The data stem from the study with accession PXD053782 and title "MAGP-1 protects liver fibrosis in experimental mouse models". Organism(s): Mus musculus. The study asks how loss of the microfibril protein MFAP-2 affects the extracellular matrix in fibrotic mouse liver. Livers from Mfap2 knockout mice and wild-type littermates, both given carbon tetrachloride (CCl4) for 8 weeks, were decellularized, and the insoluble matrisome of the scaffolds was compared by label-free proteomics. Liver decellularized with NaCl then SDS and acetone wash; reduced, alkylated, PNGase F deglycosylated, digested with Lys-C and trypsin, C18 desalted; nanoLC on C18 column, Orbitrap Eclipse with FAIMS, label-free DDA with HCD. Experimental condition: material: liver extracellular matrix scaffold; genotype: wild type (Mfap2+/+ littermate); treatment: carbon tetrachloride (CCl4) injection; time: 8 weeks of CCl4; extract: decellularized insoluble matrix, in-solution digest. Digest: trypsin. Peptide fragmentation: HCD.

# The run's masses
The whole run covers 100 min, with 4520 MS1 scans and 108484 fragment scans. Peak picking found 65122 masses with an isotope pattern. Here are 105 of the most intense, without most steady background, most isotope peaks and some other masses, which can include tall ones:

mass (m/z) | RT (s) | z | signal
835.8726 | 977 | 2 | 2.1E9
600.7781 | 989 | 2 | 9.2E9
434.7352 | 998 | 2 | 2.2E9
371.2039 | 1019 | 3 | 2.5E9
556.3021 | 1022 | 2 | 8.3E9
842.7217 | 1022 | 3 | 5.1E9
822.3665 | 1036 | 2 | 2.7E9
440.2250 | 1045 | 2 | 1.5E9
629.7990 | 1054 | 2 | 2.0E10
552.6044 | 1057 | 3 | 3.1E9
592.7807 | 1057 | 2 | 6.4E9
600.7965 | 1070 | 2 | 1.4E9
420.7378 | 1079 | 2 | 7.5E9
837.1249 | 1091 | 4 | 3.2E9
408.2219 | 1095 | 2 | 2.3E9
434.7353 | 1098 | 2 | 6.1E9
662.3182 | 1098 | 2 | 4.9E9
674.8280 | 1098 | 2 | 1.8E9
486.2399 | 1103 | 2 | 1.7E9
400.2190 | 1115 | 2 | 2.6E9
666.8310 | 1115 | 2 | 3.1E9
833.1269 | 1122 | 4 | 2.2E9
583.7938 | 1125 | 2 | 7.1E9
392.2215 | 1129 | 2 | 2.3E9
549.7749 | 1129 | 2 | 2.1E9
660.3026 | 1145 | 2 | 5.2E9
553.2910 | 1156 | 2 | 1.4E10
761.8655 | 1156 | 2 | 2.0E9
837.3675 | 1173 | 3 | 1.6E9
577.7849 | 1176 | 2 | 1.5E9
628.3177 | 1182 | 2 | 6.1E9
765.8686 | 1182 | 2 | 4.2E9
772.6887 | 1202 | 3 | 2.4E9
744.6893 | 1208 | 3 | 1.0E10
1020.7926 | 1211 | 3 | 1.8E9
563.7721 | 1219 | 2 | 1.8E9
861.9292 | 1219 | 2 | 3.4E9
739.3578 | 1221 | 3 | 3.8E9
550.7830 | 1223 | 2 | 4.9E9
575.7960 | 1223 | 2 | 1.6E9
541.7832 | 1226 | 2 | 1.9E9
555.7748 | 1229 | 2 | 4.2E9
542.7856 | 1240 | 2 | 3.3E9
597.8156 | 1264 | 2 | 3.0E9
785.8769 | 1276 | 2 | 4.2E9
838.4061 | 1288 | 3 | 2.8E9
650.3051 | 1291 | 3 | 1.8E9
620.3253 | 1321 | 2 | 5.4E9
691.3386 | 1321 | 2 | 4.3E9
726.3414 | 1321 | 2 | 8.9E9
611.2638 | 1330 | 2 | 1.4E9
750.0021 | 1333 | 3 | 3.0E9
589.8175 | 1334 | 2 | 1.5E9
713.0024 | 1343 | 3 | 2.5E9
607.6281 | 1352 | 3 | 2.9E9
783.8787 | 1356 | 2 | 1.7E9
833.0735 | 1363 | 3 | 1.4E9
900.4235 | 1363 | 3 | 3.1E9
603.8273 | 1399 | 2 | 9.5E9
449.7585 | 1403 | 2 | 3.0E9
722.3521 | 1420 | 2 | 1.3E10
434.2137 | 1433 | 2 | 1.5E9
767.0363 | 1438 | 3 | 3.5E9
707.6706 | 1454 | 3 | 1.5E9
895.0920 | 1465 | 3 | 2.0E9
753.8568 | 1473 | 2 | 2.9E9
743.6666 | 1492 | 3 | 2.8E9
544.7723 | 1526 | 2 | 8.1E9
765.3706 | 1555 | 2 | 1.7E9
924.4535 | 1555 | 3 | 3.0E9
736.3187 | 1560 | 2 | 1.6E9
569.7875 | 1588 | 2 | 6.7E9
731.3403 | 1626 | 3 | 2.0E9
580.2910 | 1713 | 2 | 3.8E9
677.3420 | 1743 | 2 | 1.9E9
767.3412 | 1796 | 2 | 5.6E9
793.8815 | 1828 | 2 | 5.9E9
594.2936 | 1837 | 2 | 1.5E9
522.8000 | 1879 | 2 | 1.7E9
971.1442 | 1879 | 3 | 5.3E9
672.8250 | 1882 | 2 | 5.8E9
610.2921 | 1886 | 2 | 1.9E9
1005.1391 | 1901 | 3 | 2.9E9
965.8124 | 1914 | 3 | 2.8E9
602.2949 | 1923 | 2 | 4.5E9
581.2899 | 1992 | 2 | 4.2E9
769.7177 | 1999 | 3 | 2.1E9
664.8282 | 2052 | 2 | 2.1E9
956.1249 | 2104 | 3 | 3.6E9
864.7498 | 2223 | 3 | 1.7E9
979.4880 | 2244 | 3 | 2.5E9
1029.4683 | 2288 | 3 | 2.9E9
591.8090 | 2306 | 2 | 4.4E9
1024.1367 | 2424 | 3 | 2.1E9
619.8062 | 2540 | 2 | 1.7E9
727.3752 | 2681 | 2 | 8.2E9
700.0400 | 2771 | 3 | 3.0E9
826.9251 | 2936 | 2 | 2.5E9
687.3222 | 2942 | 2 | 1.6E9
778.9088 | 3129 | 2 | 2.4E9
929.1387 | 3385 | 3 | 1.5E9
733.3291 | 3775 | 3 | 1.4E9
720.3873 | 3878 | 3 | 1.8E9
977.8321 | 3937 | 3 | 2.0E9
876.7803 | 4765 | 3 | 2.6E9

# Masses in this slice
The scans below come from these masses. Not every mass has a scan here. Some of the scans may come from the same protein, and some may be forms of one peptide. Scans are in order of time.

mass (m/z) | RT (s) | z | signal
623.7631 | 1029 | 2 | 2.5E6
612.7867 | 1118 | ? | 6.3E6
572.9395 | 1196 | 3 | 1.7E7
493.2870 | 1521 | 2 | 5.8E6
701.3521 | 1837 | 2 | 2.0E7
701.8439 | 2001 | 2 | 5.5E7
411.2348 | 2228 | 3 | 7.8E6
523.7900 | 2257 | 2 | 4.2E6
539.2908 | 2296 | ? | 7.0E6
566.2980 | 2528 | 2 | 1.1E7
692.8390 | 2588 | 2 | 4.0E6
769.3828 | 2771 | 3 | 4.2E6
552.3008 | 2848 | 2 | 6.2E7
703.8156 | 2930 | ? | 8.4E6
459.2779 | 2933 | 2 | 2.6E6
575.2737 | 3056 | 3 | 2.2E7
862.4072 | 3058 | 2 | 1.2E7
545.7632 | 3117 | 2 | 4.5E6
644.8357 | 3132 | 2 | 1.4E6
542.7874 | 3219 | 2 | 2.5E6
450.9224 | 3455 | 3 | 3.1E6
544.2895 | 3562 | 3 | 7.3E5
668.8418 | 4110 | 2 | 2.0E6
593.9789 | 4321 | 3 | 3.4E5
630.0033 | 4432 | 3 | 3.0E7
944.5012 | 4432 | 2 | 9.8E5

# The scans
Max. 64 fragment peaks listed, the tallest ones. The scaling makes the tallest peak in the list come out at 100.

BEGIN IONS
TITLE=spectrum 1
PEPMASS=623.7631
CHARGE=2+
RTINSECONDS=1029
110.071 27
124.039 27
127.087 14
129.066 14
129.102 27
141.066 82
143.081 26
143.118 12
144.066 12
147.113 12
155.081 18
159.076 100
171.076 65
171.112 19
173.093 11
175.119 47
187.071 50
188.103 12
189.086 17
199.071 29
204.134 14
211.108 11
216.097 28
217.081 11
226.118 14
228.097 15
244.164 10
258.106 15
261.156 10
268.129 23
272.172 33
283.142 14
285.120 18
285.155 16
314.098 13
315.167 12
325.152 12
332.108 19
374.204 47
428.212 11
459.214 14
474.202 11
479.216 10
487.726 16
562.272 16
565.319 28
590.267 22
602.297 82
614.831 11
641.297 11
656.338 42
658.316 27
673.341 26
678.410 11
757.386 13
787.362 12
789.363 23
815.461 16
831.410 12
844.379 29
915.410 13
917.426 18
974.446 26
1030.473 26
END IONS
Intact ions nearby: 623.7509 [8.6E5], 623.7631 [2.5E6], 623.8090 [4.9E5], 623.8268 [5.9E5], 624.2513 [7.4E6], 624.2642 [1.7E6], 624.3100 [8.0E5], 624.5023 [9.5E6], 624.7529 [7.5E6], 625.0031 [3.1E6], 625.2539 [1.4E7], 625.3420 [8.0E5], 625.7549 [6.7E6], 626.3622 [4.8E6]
Call: DTDAGEGAEEPR
Assignment confidence: high
Annotated peaks:
175.119: y1
272.172: y2
658.316: y6
787.362: y7
844.379: y8
915.410: y9
217.081: b2
332.108: b3
199.071: b2-H2O
314.098: b3-H2O
189.086: a2

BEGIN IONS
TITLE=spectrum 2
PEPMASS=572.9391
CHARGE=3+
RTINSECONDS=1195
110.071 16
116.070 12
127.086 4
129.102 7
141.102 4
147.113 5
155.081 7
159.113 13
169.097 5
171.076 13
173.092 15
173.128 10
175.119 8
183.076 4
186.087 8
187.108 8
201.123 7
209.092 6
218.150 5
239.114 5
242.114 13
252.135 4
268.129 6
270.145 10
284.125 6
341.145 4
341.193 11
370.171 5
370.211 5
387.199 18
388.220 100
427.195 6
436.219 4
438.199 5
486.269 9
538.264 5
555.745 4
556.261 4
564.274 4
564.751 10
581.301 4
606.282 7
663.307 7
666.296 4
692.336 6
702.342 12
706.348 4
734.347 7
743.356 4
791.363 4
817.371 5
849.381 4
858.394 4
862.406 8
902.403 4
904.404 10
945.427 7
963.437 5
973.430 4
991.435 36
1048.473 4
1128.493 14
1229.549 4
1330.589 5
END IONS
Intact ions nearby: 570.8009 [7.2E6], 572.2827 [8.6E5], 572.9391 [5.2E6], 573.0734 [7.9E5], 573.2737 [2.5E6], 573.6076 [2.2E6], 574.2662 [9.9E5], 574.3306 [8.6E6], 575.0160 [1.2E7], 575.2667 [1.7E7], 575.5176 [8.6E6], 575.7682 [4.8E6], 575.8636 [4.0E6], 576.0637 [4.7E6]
Call: VSTVTTHSSDSEVPS[Formyl]R
Assignment confidence: fairly high
Annotated peaks:
175.119: y1
387.199: y3
486.269: y4
702.342: y6
817.371: y7
904.404: y8
991.435: y9
1128.493: y10
564.751: y10++
1229.549: y11
187.108: b2
370.171: y3-NH3
973.430: y9-H2O
555.745: y10-H2O++
169.097: b2-H2O
270.145: b3-H2O
159.113: a2
427.195: internal TTHS
110.071: immonium H

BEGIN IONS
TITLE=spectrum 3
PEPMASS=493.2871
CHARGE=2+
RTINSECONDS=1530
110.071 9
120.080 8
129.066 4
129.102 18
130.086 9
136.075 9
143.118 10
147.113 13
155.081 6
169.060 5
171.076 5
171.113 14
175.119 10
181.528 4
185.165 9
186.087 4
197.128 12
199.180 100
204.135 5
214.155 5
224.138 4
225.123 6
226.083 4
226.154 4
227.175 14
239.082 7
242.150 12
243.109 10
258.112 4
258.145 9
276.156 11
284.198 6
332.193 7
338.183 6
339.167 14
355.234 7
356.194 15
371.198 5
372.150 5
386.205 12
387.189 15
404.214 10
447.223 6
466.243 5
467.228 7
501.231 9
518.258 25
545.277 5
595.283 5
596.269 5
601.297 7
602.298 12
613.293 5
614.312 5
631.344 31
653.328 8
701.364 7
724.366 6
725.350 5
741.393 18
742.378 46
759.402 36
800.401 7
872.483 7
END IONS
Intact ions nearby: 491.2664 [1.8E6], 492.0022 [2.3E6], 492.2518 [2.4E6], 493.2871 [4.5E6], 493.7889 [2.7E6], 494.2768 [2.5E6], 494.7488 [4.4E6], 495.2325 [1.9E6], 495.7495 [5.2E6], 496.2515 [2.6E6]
Call: LIQLNQEK
Assignment confidence: high
Annotated peaks:
147.113: y1
276.156: y2
404.214: y3
518.258: y4
631.344: y5
759.402: y6
872.483: y7
227.175: b2
355.234: b3
129.102: y1-H2O
130.086: y1-NH3
258.145: y2-H2O
386.205: y3-H2O
387.189: y3-NH3
501.231: y4-NH3
614.312: y5-NH3
741.393: y6-H2O
742.378: y6-NH3
371.198: y6-H2O++
199.180: a2
214.155: internal IQ-CO
242.150: internal IQ
243.109: internal NQ
356.194: internal QLN
372.150: internal NQE

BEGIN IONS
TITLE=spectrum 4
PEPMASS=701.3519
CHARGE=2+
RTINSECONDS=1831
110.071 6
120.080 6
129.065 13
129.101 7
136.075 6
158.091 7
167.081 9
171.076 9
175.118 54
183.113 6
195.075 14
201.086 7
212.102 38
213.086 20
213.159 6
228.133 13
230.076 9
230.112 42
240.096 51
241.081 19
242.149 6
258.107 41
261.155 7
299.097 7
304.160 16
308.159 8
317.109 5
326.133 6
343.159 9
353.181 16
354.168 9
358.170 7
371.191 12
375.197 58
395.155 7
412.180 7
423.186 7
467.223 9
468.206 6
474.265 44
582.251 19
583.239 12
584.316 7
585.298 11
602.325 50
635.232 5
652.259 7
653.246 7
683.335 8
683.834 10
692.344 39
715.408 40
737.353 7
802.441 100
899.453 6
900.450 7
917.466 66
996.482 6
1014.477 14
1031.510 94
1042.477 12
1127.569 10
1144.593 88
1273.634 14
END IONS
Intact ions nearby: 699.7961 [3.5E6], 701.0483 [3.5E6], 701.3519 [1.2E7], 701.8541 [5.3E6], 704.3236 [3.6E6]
Call: QELNDSLQVAER
Assignment confidence: high
Annotated peaks:
175.118: y1
304.160: y2
375.197: y3
474.265: y4
602.325: y5
715.408: y6
802.441: y7
917.466: y8
1031.510: y9
1144.593: y10
1273.634: y11
258.107: b2
371.191: b3
158.091: y1-NH3
358.170: y3-NH3
584.316: y5-H2O
585.298: y5-NH3
899.453: y8-H2O
1014.477: y9-NH3
1127.569: y10-NH3
240.096: b2-H2O
241.081: b2-NH3
353.181: b3-H2O
354.168: b3-NH3
467.223: b4-H2O
468.206: b4-NH3
582.251: b5-H2O
583.239: b5-NH3
230.112: a2
692.344: prec-H2O++
201.086: internal AE
228.133: internal LN
230.076: internal ND
242.149: internal LQ
299.097: internal NDS-H2O
317.109: internal NDS
343.159: internal LND

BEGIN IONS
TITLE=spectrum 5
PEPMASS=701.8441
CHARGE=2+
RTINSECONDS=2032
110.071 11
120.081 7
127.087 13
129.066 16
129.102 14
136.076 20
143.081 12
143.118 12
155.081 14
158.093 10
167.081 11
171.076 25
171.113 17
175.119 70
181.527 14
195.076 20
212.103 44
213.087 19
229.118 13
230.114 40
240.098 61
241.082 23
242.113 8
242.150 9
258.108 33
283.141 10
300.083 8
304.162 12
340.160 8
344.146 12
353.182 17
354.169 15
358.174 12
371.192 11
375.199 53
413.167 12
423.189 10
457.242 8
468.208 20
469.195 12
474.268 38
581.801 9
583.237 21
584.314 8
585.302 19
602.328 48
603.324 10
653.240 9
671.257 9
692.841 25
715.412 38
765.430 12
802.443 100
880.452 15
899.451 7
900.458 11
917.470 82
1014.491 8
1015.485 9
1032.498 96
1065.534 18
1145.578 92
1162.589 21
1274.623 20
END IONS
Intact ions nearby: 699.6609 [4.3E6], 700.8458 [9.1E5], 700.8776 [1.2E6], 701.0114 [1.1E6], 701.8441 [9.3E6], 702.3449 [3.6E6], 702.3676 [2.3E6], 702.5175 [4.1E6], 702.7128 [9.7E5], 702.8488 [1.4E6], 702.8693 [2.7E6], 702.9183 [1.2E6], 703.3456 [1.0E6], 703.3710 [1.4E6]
Relative to scan 4, this peptide measures about 0.98 Da heavier. The peaks in common include that scan's y1, y2, y3, y4, y5, y6, y7 and y8. Moved by the same mass: scan 4's y9 to 1032.498, y10 to 1145.578, y11 to 1274.623.
Call: QELN[Deamidated]DSLQVAER
Assignment confidence: high
Annotated peaks:
175.119: y1
304.162: y2
375.199: y3
474.268: y4
602.328: y5
715.412: y6
802.443: y7
917.470: y8
1032.498: y9
1145.578: y10
1274.623: y11
258.108: b2
371.192: b3
158.093: y1-NH3
358.174: y3-NH3
457.242: y4-NH3
584.314: y5-H2O
585.302: y5-NH3
899.451: y8-H2O
1014.491: y9-H2O
240.098: b2-H2O
241.082: b2-NH3
353.182: b3-H2O
354.169: b3-NH3
468.208: b4-H2O
469.195: b4-NH3
583.237: b5-H2O
671.257: b6-NH3
230.114: a2
692.841: prec-H2O++
143.118: internal VA-CO
171.113: internal VA
229.118: internal LN[Deamidated]
242.150: internal LQ
344.146: internal LN[Deamidated]D
1015.485: y9-H2O M+1

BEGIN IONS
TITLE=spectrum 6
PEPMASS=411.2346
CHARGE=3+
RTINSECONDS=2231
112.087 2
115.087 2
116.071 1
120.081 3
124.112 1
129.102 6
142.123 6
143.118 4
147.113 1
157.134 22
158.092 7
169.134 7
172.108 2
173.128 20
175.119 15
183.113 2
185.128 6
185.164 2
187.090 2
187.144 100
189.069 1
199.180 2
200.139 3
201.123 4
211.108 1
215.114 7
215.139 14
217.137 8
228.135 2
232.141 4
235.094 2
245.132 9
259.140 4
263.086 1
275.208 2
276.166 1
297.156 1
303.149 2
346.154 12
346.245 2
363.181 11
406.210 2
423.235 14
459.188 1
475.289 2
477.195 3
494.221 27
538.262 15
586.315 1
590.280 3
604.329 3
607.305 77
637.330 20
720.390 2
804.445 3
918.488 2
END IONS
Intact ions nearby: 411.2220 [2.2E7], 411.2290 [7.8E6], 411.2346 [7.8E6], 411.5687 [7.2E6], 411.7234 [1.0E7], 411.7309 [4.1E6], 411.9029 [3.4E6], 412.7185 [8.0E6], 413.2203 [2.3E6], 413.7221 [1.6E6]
Call: SLLNSLEEAKK
Assignment confidence: fairly high
Annotated peaks:
147.113: y1
275.208: y2
346.245: y3
475.289: y4
604.329: y5
804.445: y7
918.488: y8
201.123: b2
129.102: y1-H2O
586.315: y5-H2O
183.113: b2-H2O
173.128: a2
Probably co-isolated: TILMMGR [z=2] - y1 175.119, b2 215.139, y2 232.141, y3 363.181, y4 494.221, y5 607.305, y6 720.390

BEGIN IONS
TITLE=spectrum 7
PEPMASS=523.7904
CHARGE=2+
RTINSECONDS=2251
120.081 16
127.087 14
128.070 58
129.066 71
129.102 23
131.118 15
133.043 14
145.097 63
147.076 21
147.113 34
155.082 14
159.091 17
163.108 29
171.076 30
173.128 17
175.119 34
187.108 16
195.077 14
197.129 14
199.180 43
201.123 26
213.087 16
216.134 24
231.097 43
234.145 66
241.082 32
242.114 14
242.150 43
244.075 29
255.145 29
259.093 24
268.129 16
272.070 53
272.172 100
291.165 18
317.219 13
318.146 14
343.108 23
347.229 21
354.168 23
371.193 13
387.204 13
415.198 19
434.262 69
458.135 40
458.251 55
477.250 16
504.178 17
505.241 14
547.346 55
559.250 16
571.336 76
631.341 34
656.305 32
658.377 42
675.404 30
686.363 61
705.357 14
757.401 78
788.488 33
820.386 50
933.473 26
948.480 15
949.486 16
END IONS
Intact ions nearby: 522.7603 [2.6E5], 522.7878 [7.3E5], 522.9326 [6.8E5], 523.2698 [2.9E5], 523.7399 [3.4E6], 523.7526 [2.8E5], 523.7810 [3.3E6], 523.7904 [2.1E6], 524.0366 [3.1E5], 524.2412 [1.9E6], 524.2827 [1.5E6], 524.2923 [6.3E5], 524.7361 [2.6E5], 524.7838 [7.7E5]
Call: EELQISLSK
Assignment confidence: high
Annotated peaks:
147.113: y1
234.145: y2
347.229: y3
434.262: y4
547.346: y5
675.404: y6
788.488: y7
259.093: b2
129.102: y1-H2O
216.134: y2-H2O
658.377: y6-NH3
241.082: b2-H2O
354.168: b3-H2O
231.097: a2
371.193: internal ELQ
Probably co-isolated: ILDDIC[Carbamidomethyl]VAK [z=2] - y3 317.219, y4 477.250, y6 705.357, y7 820.386, y8 933.473

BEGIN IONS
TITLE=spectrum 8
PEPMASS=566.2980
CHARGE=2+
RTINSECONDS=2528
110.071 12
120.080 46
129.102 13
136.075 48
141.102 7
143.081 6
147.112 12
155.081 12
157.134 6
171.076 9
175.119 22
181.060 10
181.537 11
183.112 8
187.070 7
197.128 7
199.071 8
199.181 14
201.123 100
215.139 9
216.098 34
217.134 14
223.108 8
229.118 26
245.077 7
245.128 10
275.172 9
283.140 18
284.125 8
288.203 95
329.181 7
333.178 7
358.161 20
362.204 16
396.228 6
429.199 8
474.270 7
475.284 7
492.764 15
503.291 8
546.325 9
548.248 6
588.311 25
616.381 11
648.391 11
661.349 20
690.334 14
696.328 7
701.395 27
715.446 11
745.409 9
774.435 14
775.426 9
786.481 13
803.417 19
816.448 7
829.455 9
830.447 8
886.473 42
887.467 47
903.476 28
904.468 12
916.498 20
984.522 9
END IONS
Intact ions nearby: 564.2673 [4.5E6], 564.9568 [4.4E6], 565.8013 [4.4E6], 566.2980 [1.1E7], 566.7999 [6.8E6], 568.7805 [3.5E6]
Call: DIEIDALSQK
Assignment confidence: high
Annotated peaks:
147.112: y1
275.172: y2
362.204: y3
475.284: y4
546.325: y5
661.349: y6
774.435: y7
903.476: y8
229.118: b2
358.161: b3
129.102: y1-H2O
201.123: a2
329.181: internal LSQ
429.199: internal EIDA
Probably co-isolated: FPGQLNADLR [z=2] - y1 175.119, b2 245.128, y2 288.203, y4 474.270, y5 588.311, y6 701.395, y7 829.455, y8 886.473

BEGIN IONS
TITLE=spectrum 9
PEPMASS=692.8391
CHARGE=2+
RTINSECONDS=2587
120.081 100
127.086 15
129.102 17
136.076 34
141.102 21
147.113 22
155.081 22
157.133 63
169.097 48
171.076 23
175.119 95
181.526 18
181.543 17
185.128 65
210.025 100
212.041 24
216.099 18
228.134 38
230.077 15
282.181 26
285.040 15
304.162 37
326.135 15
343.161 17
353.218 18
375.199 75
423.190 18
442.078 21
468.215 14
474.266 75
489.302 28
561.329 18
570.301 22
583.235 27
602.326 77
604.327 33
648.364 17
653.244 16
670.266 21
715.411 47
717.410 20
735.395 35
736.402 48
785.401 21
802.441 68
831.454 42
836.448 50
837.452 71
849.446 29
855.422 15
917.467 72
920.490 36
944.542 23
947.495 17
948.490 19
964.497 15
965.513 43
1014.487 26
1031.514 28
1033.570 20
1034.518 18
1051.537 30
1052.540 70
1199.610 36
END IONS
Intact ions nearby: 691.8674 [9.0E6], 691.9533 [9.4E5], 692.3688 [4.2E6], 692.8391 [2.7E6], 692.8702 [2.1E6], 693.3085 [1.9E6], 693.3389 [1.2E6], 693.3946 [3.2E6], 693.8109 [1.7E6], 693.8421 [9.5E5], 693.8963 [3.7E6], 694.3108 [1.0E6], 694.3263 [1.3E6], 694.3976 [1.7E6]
Compared with scan 4, the neutral mass is about 17.03 Da lighter. Recurring here: scan 4's y2, y3, y4, y5, y6, y7, y8 and y9.
Call: [Gln->pyro-Glu]-QELNDSLQVAER
Assignment confidence: high
Annotated peaks:
175.119: y1
304.162: y2
375.199: y3
474.266: y4
602.326: y5
715.411: y6
802.441: y7
917.467: y8
1031.514: y9
583.235: b5
670.266: b6
1014.487: y9-NH3
653.244: b6-NH3
343.161: internal LND
Probably co-isolated: LAPALATGNTVVMK [z=2] - y1 147.113, b2 185.128, b3 282.181, b4 353.218, y8 849.446, y9 920.490, y10 1033.570

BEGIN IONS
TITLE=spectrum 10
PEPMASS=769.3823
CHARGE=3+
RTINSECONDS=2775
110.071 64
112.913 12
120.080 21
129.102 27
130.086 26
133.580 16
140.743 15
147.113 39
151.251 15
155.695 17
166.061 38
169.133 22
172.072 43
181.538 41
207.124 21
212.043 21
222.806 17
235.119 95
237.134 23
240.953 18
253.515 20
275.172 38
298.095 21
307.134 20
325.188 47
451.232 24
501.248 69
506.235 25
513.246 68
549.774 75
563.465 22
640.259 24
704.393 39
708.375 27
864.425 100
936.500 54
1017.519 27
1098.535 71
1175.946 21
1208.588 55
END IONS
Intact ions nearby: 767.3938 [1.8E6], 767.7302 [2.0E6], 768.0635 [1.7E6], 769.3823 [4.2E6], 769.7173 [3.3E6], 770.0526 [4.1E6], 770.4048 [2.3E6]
Call: GNTPVQVHFLDPHC[Carbamidomethyl]SASLAGAK
Assignment confidence: fairly high
Annotated peaks:
147.113: y1
275.172: y3
704.393: y8
864.425: y9
501.248: y10++
1098.535: y11
549.774: y11++
1017.519: y19++
172.072: b2
129.102: y1-H2O
130.086: y1-NH3
451.232: b5-H2O
207.124: internal PH-CO
235.119: internal PH
237.134: internal VH
298.095: internal HC[Carbamidomethyl]
325.188: internal PVQ
513.246: internal HFLD
110.071: immonium H
120.080: immonium F

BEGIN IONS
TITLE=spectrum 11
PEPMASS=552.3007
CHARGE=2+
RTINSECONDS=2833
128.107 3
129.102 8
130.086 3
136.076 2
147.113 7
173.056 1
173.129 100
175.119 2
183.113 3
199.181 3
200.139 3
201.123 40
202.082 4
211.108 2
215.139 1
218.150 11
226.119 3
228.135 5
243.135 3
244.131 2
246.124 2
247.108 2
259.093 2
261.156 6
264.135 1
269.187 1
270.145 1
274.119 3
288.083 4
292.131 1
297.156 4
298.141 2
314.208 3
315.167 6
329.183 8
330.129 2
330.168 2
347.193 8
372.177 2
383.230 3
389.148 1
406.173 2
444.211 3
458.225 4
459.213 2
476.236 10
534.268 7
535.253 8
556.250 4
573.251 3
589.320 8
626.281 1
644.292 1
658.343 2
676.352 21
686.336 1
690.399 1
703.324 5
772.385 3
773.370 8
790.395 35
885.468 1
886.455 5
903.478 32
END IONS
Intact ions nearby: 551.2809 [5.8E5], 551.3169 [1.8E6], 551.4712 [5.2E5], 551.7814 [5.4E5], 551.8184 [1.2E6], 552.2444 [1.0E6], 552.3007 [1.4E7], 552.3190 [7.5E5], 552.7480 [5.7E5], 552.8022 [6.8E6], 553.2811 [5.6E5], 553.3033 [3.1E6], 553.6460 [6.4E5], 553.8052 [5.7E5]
Relative to scan 6, the neutral mass is about 128.10 Da lighter. The peaks in common include scan 6's b2 and y1. Moved by the same mass: scan 6's y3 to 218.150 (y2 here), y4 to 347.193 (y3 here), y5 to 476.236 (y4 here), y7 to 676.352 (y6 here), y8 to 790.395 (y7 here).
Call: SLLNSLEEAK
Assignment confidence: high
Annotated peaks:
147.113: y1
218.150: y2
347.193: y3
476.236: y4
589.320: y5
676.352: y6
790.395: y7
903.478: y8
201.123: b2
314.208: b3
886.455: b8
129.102: y1-H2O
130.086: y1-NH3
200.139: y2-H2O
329.183: y3-H2O
330.168: y3-NH3
458.225: y4-H2O
459.213: y4-NH3
658.343: y6-H2O
772.385: y7-H2O
773.370: y7-NH3
885.468: y8-H2O
183.113: b2-H2O
173.129: a2
202.082: internal NS
215.139: internal LE-CO
228.135: internal LN
243.135: internal LE
259.093: internal EE
297.156: internal LNS-H2O
315.167: internal LNS
330.129: internal EEA
372.177: internal LEE
444.211: internal NSLE

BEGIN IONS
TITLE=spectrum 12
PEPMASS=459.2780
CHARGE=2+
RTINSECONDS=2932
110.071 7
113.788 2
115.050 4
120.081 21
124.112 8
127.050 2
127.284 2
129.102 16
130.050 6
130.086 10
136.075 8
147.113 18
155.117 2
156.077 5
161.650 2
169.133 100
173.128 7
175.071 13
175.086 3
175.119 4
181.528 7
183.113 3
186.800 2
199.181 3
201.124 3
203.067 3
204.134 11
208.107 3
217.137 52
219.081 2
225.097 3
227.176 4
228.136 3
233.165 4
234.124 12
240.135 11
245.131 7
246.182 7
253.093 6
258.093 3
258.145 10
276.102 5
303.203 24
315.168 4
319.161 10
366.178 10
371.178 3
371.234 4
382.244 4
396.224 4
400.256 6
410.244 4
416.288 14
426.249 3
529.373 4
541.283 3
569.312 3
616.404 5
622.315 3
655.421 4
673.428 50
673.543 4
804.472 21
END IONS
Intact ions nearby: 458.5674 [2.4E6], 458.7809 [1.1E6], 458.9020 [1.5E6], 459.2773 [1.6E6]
Call: LMGSILGVK
Assignment confidence: high
Annotated peaks:
147.113: y1
246.182: y2
303.203: y3
416.288: y4
529.373: y5
616.404: y6
673.428: y7
804.472: y8
245.131: b2
129.102: y1-H2O
130.086: y1-NH3
655.421: y7-H2O
371.178: b4-H2O
217.137: a2
240.135: internal GSI-H2O
258.093: internal MGS-H2O
258.145: internal GSI
276.102: internal MGS

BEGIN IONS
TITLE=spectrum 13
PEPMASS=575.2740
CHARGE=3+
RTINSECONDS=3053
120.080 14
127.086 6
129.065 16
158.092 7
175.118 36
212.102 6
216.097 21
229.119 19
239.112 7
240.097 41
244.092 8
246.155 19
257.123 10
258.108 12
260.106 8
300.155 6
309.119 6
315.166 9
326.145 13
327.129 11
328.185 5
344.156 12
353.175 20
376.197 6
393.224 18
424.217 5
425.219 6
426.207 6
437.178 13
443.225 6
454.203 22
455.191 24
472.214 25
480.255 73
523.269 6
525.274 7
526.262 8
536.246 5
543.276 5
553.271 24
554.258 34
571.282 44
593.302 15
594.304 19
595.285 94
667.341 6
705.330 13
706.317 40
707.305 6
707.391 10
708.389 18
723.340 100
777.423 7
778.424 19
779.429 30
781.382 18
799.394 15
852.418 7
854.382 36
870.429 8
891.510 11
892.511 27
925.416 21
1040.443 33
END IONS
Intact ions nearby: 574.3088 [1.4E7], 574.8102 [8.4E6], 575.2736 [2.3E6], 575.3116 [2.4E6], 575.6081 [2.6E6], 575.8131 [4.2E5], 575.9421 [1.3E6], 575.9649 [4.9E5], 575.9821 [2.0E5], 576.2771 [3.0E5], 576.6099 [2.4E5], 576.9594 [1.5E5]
Call: QQSQVLDAMQDSFAR
Assignment confidence: high
Annotated peaks:
175.118: y1
246.155: y2
393.224: y3
480.255: y4
595.285: y5
723.340: y6
854.382: y7
925.416: y8
1040.443: y9
257.123: b2
344.156: b3
472.214: b4
571.282: b5
799.394: b7
870.429: b8
158.092: y1-NH3
376.197: y3-NH3
705.330: y6-H2O
706.317: y6-NH3
239.112: b2-H2O
240.097: b2-NH3
326.145: b3-H2O
327.129: b3-NH3
454.203: b4-H2O
455.191: b4-NH3
553.271: b5-H2O
554.258: b5-NH3
667.341: b6-NH3
781.382: b7-H2O
852.418: b8-H2O
216.097: internal QS
229.119: internal LD
244.092: internal QD
260.106: internal MQ
300.155: internal LDA
315.166: internal SQV
328.185: internal VLD
443.225: internal QSQV
120.080: immonium F

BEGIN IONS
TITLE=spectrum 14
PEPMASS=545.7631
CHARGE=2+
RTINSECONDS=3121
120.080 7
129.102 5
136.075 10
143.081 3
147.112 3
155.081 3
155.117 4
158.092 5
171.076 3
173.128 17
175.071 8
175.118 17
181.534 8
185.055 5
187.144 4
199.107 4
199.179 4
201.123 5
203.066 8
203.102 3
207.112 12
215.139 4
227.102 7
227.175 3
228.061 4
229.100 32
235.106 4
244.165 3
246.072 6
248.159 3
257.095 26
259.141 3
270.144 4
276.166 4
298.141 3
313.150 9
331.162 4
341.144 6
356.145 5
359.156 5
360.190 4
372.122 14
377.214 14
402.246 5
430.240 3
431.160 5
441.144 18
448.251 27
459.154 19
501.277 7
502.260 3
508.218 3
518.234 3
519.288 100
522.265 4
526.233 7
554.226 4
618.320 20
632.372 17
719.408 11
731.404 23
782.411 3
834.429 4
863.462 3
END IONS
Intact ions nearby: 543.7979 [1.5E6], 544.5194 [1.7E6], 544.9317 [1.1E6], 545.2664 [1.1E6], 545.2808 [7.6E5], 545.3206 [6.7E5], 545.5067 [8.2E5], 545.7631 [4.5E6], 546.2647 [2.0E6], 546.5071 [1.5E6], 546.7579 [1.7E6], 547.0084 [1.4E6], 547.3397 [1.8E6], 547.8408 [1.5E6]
Call: C[Pyro-carbamidomethyl]LDSIAATTR
Assignment confidence: medium
Annotated peaks:
175.118: y1
276.166: y2
377.214: y3
448.251: y4
519.288: y5
632.372: y6
719.408: y7
834.429: y8
257.095: b2
372.122: b3
459.154: b4
158.092: y1-NH3
259.141: y2-NH3
360.190: y3-NH3
430.240: y4-H2O
501.277: y5-H2O
502.260: y5-NH3
441.144: b4-H2O
554.226: b5-H2O
229.100: a2
431.160: a4
143.081: internal AA
173.128: internal SI-CO
175.071: internal DS-CO
185.055: internal DS-H2O
201.123: internal SI
203.066: internal DS
203.102: internal TT

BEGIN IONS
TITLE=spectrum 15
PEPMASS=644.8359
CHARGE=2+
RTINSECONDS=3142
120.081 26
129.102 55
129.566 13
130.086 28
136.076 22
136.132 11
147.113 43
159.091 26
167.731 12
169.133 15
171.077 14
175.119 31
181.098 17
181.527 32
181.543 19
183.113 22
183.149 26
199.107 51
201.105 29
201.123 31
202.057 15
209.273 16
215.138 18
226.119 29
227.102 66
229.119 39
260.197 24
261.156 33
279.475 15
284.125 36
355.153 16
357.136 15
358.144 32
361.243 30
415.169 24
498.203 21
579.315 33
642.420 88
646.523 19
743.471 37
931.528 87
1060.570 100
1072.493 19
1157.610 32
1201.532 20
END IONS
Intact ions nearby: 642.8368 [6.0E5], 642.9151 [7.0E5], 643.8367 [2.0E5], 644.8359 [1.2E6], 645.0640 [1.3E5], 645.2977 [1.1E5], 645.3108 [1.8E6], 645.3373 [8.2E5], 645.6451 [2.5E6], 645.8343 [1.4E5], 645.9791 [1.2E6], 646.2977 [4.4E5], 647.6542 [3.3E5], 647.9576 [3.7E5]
Call: MPEGMTPLATLK
Assignment confidence: high
Annotated peaks:
147.113: y1
260.197: y2
361.243: y3
642.420: y6
743.471: y7
931.528: y9
1060.570: y10
579.315: y11++
358.144: b3
415.169: b4
129.102: y1-H2O
130.086: y1-NH3
201.105: a2
181.098: internal TP-H2O
199.107: internal TP
215.138: internal TL
227.102: internal PE
284.125: internal PEG

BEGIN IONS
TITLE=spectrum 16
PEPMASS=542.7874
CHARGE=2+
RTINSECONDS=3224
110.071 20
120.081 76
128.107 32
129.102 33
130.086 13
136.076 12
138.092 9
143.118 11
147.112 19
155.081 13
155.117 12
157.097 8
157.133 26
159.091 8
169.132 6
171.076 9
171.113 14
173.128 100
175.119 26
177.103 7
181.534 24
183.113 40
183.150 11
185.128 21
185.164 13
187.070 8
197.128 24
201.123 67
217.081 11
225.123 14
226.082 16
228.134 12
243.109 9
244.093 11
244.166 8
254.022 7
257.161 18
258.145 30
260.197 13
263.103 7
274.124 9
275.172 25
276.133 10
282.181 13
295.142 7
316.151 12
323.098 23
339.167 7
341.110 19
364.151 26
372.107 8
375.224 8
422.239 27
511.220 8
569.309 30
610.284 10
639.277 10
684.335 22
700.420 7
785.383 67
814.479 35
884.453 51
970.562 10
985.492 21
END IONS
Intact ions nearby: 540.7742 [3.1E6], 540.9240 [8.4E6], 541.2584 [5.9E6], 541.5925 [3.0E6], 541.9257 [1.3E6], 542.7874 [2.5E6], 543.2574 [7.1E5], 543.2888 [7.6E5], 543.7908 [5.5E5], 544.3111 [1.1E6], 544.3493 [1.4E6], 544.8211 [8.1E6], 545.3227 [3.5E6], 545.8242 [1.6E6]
Call: VTVTDFFQK
Assignment confidence: high
Annotated peaks:
147.112: y1
275.172: y2
422.239: y3
569.309: y4
684.335: y5
785.383: y6
884.453: y7
985.492: y8
201.123: b2
129.102: y1-H2O
130.086: y1-NH3
257.161: y2-H2O
258.145: y2-NH3
183.113: b2-H2O
282.181: b3-H2O
173.128: a2
217.081: internal TD
263.103: internal DF
276.133: internal FQ
295.142: internal FF
316.151: internal VTD
364.151: internal TDF
511.220: internal TDFF
120.081: immonium F

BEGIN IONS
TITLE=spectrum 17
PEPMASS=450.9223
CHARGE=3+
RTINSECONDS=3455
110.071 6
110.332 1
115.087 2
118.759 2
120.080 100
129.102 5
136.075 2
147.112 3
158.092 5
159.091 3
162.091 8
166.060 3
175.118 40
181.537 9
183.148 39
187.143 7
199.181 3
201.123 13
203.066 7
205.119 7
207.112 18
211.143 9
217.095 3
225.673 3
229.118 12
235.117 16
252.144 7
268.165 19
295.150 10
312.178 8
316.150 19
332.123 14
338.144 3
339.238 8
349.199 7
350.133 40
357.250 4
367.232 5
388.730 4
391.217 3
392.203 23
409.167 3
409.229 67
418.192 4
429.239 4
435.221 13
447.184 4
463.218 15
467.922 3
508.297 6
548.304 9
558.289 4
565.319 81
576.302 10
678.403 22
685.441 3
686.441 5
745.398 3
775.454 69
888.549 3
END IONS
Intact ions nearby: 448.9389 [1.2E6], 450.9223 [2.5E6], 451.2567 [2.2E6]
Call: FSDLIPIGVPHR
Assignment confidence: high
Annotated peaks:
175.118: y1
312.178: y2
409.229: y3
205.119: y3++
508.297: y4
565.319: y5
678.403: y6
775.454: y7
350.133: b3
463.218: b4
576.302: b5
158.092: y1-NH3
295.150: y2-NH3
391.217: y3-H2O
392.203: y3-NH3
217.095: b2-H2O
332.123: b3-H2O
558.289: b5-H2O
207.112: a2
435.221: a4
548.304: a5
183.148: internal IP-CO
201.123: internal DL-CO
203.066: internal SD
211.143: internal IP
229.118: internal DL
235.117: internal PH
268.165: internal PIG
316.150: internal SDL
367.232: internal PIGV
110.071: immonium H
120.080: immonium F

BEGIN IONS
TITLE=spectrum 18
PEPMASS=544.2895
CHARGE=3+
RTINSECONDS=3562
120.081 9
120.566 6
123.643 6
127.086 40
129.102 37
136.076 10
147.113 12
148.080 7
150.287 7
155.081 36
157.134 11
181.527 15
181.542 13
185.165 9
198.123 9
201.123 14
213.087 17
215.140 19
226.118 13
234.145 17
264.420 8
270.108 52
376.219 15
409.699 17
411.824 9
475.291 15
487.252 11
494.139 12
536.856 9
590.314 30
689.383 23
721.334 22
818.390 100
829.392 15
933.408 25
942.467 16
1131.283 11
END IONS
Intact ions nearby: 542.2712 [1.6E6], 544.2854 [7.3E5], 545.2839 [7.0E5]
Call: LEDKVEDLVDQLSK
Assignment confidence: fairly high
Annotated peaks:
147.113: y1
234.145: y2
475.291: y4
590.314: y5
689.383: y6
829.392: b7
942.467: b8
129.102: y1-H2O
215.140: a2

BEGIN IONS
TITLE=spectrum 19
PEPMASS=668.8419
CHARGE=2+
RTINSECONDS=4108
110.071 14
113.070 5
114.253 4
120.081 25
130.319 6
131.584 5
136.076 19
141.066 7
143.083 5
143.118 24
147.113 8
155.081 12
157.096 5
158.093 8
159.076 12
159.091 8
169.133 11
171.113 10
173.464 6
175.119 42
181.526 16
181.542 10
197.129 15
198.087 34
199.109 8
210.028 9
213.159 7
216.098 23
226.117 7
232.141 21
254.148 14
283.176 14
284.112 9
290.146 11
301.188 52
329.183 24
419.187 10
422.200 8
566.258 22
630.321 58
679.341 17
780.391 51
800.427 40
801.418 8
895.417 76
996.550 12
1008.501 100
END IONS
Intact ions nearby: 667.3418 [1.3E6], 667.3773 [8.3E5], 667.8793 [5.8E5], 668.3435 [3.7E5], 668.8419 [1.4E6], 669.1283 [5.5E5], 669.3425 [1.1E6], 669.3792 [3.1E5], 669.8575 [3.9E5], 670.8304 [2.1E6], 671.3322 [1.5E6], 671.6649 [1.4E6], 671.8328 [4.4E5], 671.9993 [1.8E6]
Call: ASGIIDTLFQ[Deamidated]DR
Assignment confidence: high
Annotated peaks:
175.119: y1
290.146: y2
419.187: y3
566.258: y4
679.341: y5
780.391: y6
895.417: y7
1008.501: y8
159.076: b2
216.098: b3
329.183: b4
158.093: y1-NH3
141.066: b2-H2O
198.087: b3-H2O
301.188: a4
143.118: internal GI-CO
171.113: internal GI
120.081: immonium F

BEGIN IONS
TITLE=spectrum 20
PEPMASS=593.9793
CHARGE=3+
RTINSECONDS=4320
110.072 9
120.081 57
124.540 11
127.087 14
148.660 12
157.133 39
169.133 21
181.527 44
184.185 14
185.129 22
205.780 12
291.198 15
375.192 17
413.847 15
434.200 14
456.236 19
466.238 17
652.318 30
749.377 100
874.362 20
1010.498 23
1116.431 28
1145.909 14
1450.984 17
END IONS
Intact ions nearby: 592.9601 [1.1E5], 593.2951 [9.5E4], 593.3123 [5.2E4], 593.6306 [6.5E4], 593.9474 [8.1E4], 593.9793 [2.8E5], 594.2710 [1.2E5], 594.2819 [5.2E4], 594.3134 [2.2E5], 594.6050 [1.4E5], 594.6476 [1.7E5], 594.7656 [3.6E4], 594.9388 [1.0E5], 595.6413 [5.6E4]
Call: AIAQSSVIFNPC[Carbamidomethyl]LFGR
Assignment confidence: fairly high
Annotated peaks:
652.318: y5
749.377: y6
375.192: y6++
1010.498: y8
185.129: b2
157.133: a2
120.081: immonium F

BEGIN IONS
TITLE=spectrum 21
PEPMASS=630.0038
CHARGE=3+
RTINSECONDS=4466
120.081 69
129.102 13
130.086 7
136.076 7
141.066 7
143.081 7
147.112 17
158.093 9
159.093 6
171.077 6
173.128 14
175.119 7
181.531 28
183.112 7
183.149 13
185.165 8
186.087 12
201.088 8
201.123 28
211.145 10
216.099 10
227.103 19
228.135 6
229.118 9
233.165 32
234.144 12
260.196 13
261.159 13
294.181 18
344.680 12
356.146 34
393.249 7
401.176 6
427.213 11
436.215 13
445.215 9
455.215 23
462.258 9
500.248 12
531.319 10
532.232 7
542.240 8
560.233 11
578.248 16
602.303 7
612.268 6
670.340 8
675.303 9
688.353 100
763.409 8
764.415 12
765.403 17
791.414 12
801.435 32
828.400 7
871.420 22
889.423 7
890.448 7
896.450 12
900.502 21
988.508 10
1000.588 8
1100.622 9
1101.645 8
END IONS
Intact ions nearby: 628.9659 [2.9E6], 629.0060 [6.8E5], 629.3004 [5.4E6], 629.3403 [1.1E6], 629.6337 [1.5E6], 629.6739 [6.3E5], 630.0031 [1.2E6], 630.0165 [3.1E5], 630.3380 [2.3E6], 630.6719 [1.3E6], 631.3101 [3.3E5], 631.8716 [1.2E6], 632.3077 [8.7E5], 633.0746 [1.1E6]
Call: LFDSDPITVVLPEEVSK
Assignment confidence: high
Annotated peaks:
147.112: y1
234.144: y2
462.258: y4
688.353: y6
344.680: y6++
801.435: y7
900.502: y8
1100.622: y10
261.159: b2
578.248: b5
675.303: b6
889.423: b8
988.508: b9
129.102: y1-H2O
130.086: y1-NH3
670.340: y6-H2O
445.215: b4-H2O
560.233: b5-H2O
871.420: b8-H2O
233.165: a2
173.128: internal TV-CO
183.112: internal TV-H2O
183.149: internal PI-CO
201.123: internal TV
211.145: internal PI
227.103: internal PE
229.118: internal EV
356.146: internal PEE
455.215: internal PEEV
120.081: immonium F

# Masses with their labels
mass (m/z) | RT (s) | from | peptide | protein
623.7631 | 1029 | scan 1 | DTDAGEGAEEPR | Nfkb2
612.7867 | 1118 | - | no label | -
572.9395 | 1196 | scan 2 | VSTVTTHSSDSEVPS[Formyl]R | Clu
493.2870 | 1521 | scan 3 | LIQLNQEK | Trip11
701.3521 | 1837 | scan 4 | QELNDSLQVAER | Clu
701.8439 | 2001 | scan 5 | QELN[Deamidated]DSLQVAER | Clu
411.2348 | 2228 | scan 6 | SLLNSLEEAKK | Clu
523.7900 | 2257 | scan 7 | EELQISLSK | Trip11
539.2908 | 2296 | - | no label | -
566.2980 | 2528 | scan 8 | DIEIDALSQK | Trip11
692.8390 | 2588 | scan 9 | [Gln->pyro-Glu]-QELNDSLQVAER | Clu
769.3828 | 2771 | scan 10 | GNTPVQVHFLDPHC[Carbamidomethyl]SASLAGAK | Rhpn2
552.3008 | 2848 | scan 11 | SLLNSLEEAK | Clu
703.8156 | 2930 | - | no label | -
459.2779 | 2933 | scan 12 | LMGSILGVK | Trip11
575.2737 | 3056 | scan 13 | QQSQVLDAMQDSFAR | Clu
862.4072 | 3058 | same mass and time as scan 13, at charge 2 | QQSQVLDAMQDSFAR | Clu
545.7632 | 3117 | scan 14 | C[Pyro-carbamidomethyl]LDSIAATTR (uncertain) | Mettl26, if the peptide is right
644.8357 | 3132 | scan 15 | MPEGMTPLATLK | Rhpn2
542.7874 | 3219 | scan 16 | VTVTDFFQK | Rhpn2
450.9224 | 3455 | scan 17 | FSDLIPIGVPHR | Cyp2b10
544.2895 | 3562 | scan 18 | LEDKVEDLVDQLSK | Trip11
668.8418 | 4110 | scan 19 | ASGIIDTLFQ[Deamidated]DR | Clu
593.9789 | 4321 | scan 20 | AIAQSSVIFNPC[Carbamidomethyl]LFGR | Ces1
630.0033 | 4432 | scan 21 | LFDSDPITVVLPEEVSK | Clu
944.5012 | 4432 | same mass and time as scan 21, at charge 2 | LFDSDPITVVLPEEVSK | Clu

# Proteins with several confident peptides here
- Scans 2, 4, 5, 6, 9, 11, 13, 19 and 21: 7 peptides of Clusterin (Clu, Q06890). These scans cover residues 68-78, 167-193, 324-335, 385-400 and 408-424 of its 448 residues.
- Scans 3, 7, 8, 12 and 18: 5 peptides of Thyroid hormone receptor interactor 11 (Trip11, B2RY51). These scans cover residues 439-447, 581-594, 761-768, 1167-1176 and 1802-1810 of its 1976 residues.
- Scans 10, 15 and 16: 3 peptides of Rhophilin-2 (Rhpn2, Q8BWR8). These scans cover residues 389-400, 490-498 and 532-553 of its 686 residues.